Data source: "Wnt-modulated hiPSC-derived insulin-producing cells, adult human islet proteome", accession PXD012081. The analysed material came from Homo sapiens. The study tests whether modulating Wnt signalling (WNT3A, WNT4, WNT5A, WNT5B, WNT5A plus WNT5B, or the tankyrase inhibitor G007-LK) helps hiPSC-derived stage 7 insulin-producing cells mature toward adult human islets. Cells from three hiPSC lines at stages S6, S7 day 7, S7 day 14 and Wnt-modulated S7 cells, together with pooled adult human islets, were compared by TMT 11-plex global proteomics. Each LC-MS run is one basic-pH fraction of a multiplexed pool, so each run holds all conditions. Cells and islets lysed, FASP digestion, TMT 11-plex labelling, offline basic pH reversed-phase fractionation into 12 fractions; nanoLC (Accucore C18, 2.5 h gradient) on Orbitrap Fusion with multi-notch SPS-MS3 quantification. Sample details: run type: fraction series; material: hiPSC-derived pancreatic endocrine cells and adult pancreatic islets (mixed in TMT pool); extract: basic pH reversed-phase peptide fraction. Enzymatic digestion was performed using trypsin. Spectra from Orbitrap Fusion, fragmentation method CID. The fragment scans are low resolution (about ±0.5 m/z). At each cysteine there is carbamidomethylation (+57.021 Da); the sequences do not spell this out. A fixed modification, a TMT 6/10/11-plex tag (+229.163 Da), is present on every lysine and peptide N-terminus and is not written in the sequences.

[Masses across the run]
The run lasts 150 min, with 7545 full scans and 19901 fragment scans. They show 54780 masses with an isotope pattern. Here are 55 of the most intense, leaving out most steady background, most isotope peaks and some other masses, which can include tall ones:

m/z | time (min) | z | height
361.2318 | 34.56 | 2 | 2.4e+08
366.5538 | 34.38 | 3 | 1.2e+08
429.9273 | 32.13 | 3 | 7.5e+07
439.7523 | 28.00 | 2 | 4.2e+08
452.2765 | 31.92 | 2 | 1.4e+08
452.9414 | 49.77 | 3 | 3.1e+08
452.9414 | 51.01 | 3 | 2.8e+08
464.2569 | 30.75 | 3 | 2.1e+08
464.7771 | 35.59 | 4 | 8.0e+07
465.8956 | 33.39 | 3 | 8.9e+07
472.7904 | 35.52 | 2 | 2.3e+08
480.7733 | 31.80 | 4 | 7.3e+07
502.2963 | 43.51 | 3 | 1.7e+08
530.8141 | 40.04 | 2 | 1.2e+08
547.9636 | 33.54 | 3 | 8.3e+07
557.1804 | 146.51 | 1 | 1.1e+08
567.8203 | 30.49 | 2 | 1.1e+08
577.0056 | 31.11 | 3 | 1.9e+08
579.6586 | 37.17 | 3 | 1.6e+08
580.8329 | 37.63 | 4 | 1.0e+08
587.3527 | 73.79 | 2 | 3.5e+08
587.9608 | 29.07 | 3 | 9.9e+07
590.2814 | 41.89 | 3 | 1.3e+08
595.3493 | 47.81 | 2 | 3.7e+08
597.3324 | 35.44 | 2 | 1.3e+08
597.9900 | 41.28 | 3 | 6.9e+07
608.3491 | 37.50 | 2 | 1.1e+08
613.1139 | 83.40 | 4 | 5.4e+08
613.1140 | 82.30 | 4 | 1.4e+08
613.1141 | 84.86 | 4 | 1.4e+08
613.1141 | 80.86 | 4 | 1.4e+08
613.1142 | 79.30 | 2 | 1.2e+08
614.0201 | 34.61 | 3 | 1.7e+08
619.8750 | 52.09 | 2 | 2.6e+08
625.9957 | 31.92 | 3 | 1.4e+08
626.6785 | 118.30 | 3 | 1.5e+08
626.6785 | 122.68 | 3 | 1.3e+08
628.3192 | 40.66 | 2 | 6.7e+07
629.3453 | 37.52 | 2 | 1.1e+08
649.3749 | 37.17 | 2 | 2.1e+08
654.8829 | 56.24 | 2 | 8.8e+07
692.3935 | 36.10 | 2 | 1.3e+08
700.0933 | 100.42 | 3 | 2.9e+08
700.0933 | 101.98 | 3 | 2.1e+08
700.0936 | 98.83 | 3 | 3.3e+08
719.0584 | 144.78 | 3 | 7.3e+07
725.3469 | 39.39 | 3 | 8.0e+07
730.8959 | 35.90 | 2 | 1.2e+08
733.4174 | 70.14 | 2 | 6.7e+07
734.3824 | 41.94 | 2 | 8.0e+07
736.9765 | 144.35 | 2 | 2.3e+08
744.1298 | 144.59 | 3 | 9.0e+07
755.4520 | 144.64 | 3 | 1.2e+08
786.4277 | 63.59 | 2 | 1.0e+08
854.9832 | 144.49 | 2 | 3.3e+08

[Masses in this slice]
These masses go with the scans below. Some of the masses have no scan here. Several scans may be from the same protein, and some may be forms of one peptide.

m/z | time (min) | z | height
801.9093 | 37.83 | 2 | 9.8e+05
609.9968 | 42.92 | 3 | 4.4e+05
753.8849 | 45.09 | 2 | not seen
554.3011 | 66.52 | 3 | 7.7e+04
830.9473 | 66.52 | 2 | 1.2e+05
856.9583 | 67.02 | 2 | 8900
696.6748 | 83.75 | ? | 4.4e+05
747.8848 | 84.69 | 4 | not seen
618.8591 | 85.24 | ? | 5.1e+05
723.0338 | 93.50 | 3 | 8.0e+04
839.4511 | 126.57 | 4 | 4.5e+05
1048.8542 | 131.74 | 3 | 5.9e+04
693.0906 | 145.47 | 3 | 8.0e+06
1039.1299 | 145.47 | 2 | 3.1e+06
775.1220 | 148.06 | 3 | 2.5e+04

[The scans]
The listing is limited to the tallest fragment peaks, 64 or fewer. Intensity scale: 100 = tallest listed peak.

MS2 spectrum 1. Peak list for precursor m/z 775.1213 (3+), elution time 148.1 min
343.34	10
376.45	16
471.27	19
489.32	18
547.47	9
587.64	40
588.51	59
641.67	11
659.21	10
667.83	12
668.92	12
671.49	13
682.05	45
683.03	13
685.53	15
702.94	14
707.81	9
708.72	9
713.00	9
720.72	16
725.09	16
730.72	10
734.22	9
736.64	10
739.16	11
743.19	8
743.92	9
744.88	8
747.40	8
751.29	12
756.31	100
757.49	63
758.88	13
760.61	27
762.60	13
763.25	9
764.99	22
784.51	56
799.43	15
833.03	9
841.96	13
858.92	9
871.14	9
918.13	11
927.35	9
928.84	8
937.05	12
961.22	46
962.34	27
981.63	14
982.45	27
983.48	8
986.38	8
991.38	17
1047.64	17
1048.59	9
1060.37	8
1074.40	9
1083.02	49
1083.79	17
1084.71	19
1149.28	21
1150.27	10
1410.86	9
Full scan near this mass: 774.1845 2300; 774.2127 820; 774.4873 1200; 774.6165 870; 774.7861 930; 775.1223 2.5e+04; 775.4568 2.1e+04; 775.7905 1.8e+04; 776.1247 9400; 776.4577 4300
Peak labels: b1 at 343.34; y4²⁺ or y1 at 376.45; b2 at 471.27; y2 at 489.32; y8²⁺ at 587.64; y3 at 588.51; b10²⁺ at 682.05; b11²⁺ at 730.72; y10²⁺ at 734.22; y4 at 751.29; b5 at 756.31; b5+i at 757.49; y11²⁺ at 784.51; y12²⁺ at 841.96; b14²⁺ or y14-H2O²⁺ at 918.13; y14²⁺ at 927.35; y15²⁺ at 991.38
Suggested sequence: IQIGN[+0.9840]TYEGRPIYVLK
Posterior probability: 98%
Other candidates: nothing close
Protein: Carboxypeptidase A1 (CPA1, P15085)

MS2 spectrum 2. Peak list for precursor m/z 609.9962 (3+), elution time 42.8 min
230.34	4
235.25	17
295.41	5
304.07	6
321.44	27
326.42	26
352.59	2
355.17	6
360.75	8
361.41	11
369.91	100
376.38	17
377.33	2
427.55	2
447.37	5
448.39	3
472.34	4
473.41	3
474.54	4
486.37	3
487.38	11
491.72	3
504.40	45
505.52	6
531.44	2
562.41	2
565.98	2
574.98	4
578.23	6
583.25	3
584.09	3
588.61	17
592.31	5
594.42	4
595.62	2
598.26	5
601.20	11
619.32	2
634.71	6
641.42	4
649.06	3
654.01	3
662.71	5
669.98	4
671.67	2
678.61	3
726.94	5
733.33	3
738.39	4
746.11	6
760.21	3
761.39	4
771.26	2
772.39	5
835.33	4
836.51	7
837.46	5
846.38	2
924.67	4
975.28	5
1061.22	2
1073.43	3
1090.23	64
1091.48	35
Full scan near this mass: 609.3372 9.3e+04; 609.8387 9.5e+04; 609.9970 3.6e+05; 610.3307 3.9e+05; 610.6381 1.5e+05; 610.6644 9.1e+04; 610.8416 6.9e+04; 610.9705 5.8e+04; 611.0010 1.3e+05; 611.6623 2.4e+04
Peak labels: y3²⁺ at 321.44; y4²⁺ at 369.91; y1 at 376.38; y1+i at 377.33; b2 at 472.34; y2-NH3 at 487.38; y2 at 504.40; y2+i at 505.52; b3-H2O at 601.20; b3 at 619.32; y3 at 641.42; b10²⁺ at 726.94; b4 at 733.33; y4 at 738.39; b5 at 846.38
Suggested sequence: NQFNLEDPHQK
Posterior probability: 99%
Other candidates: nothing close
Protein: cGMP-specific 3',5'-cyclic phosphodiesterase (PDE5A, O76074)

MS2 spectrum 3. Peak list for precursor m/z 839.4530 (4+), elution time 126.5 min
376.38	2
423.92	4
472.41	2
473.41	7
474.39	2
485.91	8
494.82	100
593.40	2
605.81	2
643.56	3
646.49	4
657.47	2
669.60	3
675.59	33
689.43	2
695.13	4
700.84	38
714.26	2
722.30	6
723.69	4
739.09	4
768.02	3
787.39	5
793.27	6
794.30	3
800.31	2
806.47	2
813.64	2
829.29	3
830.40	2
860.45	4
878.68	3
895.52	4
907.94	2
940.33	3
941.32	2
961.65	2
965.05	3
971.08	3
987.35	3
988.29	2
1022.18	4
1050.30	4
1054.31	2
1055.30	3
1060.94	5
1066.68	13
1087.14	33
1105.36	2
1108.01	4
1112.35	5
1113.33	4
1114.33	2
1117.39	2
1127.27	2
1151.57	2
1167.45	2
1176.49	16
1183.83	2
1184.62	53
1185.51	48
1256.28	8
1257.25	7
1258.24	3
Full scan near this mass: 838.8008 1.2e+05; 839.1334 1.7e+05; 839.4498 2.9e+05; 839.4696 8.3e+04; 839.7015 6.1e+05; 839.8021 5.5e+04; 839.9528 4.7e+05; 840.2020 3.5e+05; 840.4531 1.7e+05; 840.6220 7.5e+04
Peak labels: y2 at 473.41; y2+i at 474.39; y14³⁺ at 700.84; b4 at 722.30; b5 at 793.27; b5+i at 794.30; b6 at 940.33; y6 at 987.35; y6+i at 988.29; b7 at 1054.31; b17-NH3²⁺ at 1176.49; b17²⁺ at 1184.62
Suggested sequence: SYLEAFNSN[+0.9840]GNNLQLKDPTCRPK
Posterior probability: 45%
Other candidates: SYLEAFNSNGNN[+0.9840]LQLKDPTCRPK (confidence 5%); SYLEAFNSNGNNLQ[+0.9840]LKDPTCRPK (confidence 5%); SYLEAFNSNGN[+0.9840]NLQLKDPTCRPK (confidence 5%)
Protein: CUB and zona pellucida-like domain-containing protein 1 (CUZD1, Q86UP6), if the peptide is right

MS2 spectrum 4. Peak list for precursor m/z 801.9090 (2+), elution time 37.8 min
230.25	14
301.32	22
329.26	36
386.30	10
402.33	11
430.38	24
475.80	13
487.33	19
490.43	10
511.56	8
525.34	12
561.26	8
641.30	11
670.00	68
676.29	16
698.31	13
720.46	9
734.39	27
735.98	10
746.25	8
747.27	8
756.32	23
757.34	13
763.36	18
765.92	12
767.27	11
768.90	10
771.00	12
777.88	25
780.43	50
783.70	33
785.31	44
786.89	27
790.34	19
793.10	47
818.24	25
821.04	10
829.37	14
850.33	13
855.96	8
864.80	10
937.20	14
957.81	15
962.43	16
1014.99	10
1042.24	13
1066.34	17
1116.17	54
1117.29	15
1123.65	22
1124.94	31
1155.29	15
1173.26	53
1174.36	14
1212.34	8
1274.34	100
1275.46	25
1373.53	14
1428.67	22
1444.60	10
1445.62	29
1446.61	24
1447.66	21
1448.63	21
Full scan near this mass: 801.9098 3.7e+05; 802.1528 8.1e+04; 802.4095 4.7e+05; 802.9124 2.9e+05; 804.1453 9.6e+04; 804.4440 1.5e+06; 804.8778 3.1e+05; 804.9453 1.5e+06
Peak labels: a1 at 301.32; b1 at 329.26; a2 at 402.33; b2 at 430.38; b3 at 487.33; y5 at 561.26; b5 at 641.30; b6 at 698.31; b7-H2O at 767.27; b7 at 785.31; prec-H2O²⁺ at 793.10; y7 at 818.24; y9 at 962.43; b9 at 1042.24; y11 at 1116.17; y11+i at 1117.29; b10 or y12-H2O at 1155.29; y12 at 1173.26; y12+i at 1174.36; b11 at 1212.34; y13 at 1274.34; y13+i at 1275.46; b13 at 1428.67
Suggested sequence: VTGPGGSPCLGSER
Posterior probability: 99%
Other candidates: nothing close
Protein: Protein lin-28 homolog B (LIN28B, Q6ZN17)

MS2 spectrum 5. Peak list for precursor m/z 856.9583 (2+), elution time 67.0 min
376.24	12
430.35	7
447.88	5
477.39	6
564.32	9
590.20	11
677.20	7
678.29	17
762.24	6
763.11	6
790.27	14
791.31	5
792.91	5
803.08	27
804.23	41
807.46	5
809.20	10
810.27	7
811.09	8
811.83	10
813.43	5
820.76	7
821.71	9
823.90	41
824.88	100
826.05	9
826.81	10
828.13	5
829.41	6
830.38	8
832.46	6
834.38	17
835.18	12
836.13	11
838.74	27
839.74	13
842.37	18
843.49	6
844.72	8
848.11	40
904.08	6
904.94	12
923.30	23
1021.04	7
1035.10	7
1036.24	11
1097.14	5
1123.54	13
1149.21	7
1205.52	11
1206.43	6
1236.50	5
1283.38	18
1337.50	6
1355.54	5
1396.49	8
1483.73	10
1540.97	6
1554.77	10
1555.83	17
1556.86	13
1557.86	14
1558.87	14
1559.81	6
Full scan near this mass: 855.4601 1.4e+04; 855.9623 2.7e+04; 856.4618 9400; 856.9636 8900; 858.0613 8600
Peak labels: y1 at 376.24; b2 at 430.35; y2 at 477.39; y3 at 564.32; b3 at 590.20; b4 at 677.20; y4 at 678.29; a5 at 762.24; b5 at 790.27; y5 at 809.20; prec-H2O²⁺ at 848.11; y6 at 923.30; y7 at 1036.24; y8 at 1123.54; b9 at 1236.50; y9 at 1283.38; b10 at 1337.50; y10 at 1396.49
Suggested sequence: SLCSLNMNSTK
Posterior probability: 99%
Other candidates: nothing close
Protein: C-Maf-inducing protein (CMIP, Q8IY22)

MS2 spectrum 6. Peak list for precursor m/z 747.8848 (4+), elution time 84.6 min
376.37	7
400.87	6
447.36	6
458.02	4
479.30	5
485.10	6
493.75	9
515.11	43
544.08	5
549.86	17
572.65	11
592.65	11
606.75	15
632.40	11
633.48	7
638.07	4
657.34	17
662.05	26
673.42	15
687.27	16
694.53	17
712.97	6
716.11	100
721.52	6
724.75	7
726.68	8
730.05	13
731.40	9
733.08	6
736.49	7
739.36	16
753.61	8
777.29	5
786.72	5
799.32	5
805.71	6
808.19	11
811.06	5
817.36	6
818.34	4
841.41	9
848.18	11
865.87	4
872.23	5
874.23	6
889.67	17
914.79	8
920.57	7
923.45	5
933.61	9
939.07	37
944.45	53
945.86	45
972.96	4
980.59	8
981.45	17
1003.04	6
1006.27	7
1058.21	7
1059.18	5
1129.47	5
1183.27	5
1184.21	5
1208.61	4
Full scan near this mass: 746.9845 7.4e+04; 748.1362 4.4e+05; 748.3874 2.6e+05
Peak labels: none
Suggested sequence: unassigned

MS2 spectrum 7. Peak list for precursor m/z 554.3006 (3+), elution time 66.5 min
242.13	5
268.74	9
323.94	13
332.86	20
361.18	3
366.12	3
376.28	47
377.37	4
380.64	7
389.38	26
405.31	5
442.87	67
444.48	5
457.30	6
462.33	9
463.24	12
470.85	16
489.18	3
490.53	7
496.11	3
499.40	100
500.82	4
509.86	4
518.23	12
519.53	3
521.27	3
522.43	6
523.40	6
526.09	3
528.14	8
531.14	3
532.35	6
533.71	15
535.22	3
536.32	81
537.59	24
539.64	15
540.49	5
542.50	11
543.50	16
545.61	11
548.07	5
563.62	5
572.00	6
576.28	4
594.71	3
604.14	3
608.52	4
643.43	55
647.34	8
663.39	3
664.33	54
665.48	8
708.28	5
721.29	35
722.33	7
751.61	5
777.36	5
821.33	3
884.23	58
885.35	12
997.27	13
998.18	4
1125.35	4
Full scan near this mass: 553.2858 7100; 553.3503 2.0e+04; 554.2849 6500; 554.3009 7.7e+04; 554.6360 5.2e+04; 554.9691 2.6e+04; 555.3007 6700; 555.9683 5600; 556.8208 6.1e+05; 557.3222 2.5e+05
Peak labels: y2²⁺ at 268.74; y3²⁺ at 332.86; b5²⁺ at 361.18; y1 at 376.28; y1+i at 377.37; y4²⁺ at 389.38; b6²⁺ at 442.87; y5²⁺ at 470.85; b7²⁺ at 499.40; y2-H2O or b3-NH3 at 518.23; b3 at 535.22; y2 at 536.32; b9²⁺ at 643.43; y3-NH3 at 647.34; y3 at 664.33; y3+i at 665.48; b5 at 721.29; b5+i at 722.33; y4 at 777.36; b6 at 884.23; b6+i at 885.35; b7 at 997.27; b7+i at 998.18
Suggested sequence: SMSSVYLQCK
Posterior probability: 99%
Other candidates: nothing close
Protein: CUB and zona pellucida-like domain-containing protein 1 (CUZD1, Q86UP6)

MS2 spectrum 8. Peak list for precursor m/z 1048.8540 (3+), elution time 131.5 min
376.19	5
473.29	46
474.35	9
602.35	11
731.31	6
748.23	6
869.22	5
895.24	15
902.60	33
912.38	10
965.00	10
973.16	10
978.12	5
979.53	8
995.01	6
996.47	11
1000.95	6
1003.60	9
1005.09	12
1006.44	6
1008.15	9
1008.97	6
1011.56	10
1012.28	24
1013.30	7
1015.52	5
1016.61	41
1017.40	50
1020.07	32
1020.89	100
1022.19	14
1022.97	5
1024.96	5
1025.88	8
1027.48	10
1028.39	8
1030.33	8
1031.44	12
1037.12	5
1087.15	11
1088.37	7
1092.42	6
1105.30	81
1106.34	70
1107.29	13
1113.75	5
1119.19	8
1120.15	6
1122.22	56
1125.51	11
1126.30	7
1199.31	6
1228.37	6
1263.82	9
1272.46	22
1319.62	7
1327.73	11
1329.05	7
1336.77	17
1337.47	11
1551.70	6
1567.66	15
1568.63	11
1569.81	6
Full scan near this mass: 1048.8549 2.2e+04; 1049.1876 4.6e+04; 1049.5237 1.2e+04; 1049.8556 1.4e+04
Peak labels: y1 at 376.19; y2 at 473.29; y2+i at 474.35; y3 at 602.35; y4 at 731.31; b4 at 748.23; b5 at 895.24; y6 at 902.60; b15²⁺ at 965.00; y7 at 973.16; y17-H2O²⁺ at 1011.56; y17²⁺ at 1020.89; b7 at 1105.30; b7+i at 1106.34; b18²⁺ at 1122.22; y19²⁺ at 1125.51; b22-H2O²⁺ at 1327.73; b22²⁺ at 1336.77
Suggested sequence: LLEYM[+15.9949]PLPPEEAENGENAGNEEPK
Posterior probability: 90%
Other candidates: nothing close
Protein: Apoptosis inhibitor 5 (API5, Q9BZZ5)

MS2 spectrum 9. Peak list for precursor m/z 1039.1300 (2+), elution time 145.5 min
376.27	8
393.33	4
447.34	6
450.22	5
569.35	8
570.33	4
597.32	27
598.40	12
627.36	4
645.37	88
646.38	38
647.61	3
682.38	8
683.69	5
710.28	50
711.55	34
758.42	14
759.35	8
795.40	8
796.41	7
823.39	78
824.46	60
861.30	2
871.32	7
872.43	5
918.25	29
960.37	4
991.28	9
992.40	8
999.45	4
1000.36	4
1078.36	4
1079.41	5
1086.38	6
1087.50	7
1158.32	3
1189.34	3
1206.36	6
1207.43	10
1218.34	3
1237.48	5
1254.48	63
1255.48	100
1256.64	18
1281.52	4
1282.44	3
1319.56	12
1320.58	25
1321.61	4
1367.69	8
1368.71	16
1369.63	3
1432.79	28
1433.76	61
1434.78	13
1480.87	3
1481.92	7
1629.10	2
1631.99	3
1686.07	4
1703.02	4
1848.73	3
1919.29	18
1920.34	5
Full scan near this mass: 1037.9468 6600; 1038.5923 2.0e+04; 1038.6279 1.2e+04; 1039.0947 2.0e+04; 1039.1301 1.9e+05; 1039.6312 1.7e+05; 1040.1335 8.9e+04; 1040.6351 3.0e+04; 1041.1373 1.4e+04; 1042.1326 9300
Peak labels: y1 at 376.27; y2 at 447.34; b2 at 450.22; a3 at 569.35; b3 at 597.32; b3+i at 598.40; y4-H2O at 627.36; y4 at 645.37; y4+i at 646.38; a4 at 682.38; b4 at 710.28; y5 at 758.42; y5+i at 759.35; a5 at 795.40; b5 at 823.39; y7 at 999.45; y10 at 1254.48; b10 at 1319.56; y11 at 1367.69; b11 at 1432.79; y12 at 1480.87
Suggested sequence: YGFLLPASQIIPTAK
Posterior probability: 99%
Other candidates: nothing close
Protein: Carboxypeptidase A1 (CPA1, P15085)

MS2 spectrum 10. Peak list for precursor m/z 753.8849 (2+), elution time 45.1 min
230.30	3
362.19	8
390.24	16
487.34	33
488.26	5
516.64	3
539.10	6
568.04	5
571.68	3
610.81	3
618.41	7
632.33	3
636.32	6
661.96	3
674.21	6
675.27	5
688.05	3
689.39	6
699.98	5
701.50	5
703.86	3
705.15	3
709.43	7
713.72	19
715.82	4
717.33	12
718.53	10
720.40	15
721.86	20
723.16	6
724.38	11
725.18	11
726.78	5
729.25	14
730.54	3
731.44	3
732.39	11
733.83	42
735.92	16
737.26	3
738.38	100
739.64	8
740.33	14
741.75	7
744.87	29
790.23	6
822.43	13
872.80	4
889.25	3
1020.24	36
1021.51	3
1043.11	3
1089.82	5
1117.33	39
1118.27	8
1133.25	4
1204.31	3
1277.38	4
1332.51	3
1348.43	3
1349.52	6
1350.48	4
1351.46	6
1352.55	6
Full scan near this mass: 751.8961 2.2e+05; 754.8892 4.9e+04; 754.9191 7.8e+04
Peak labels: a1 at 362.19; b1 at 390.24; y4 or b2 at 487.34; b3 at 618.41; b4 at 717.33; prec-H2O²⁺ at 744.87; y9 or b7 at 1020.24; y10 at 1117.33; y10+i at 1118.27; b10 at 1332.51
Suggested sequence: CPMVTSDIAQR
Posterior probability: 99%
Other candidates: nothing close
Protein: Zinc finger protein 644 (ZNF644, Q9H582)

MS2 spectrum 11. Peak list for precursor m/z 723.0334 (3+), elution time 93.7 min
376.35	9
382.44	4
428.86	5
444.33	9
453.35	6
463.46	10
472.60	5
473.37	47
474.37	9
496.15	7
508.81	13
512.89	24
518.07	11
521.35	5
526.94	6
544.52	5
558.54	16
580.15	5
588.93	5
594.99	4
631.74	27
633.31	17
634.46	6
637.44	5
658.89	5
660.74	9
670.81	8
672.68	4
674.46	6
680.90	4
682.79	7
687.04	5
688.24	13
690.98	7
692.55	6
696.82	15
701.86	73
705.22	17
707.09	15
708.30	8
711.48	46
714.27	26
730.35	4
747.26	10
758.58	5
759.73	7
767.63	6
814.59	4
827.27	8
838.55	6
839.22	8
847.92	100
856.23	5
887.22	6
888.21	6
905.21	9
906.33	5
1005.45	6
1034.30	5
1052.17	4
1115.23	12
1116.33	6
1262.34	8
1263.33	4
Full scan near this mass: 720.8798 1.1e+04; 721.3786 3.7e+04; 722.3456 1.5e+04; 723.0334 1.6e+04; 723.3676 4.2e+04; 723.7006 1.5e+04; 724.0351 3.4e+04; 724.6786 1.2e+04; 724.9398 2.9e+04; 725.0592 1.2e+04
Peak labels: y1 at 376.35; y2 at 473.37; y2+i at 474.37; b6²⁺ at 508.81; y7-H2O²⁺ or y7-NH3²⁺ at 518.07; y7²⁺ at 526.94; b7²⁺ at 558.54; b8²⁺ at 631.74; y3 at 633.31; y3+i at 634.46; b9²⁺ at 660.74; b10-H2O²⁺ at 701.86; y4-NH3 at 730.35; y4 at 747.26; b12²⁺ at 847.92; y6 at 905.21; y6+i at 906.33
Suggested sequence: LQCPQCVFGTNCPK
Posterior probability: 99%
Other candidates: nothing close
Protein: Zinc finger protein 644 (ZNF644, Q9H582)

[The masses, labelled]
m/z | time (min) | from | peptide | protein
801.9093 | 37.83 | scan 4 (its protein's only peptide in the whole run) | VTGPGGSPCLGSER | LIN28B (rests on one peptide)
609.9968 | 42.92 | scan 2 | NQFNLEDPHQK | PDE5A
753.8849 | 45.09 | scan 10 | CPMVTSDIAQR | ZNF644
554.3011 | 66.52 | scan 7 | SMSSVYLQCK | CUZD1
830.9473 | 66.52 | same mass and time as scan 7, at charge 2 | SMSSVYLQCK | CUZD1
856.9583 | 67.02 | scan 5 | SLCSLNMNSTK | CMIP
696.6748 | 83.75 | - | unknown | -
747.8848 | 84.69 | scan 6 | unknown | -
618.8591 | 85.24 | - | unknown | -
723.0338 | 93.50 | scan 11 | LQCPQCVFGTNCPK | ZNF644
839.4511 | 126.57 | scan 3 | SYLEAFNSN[+0.9840]GNNLQLKDPTCRPK (only a guess) | CUZD1, if the peptide is right
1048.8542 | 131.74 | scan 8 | LLEYM[+15.9949]PLPPEEAENGENAGNEEPK | API5
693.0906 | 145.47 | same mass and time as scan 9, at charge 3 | YGFLLPASQIIPTAK | CPA1
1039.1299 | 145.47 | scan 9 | YGFLLPASQIIPTAK | CPA1
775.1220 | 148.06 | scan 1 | IQIGN[+0.9840]TYEGRPIYVLK | CPA1

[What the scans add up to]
- Scans 1 and 9: 2 peptides of Carboxypeptidase A1 (CPA1, P15085). These scans cover residues 146-161 and 387-401 of its 419 residues.
- Scans 10 and 11: 2 peptides of Zinc finger protein 644 (ZNF644, Q9H582). These scans cover residues 496-509 and 554-564 of its 1327 residues.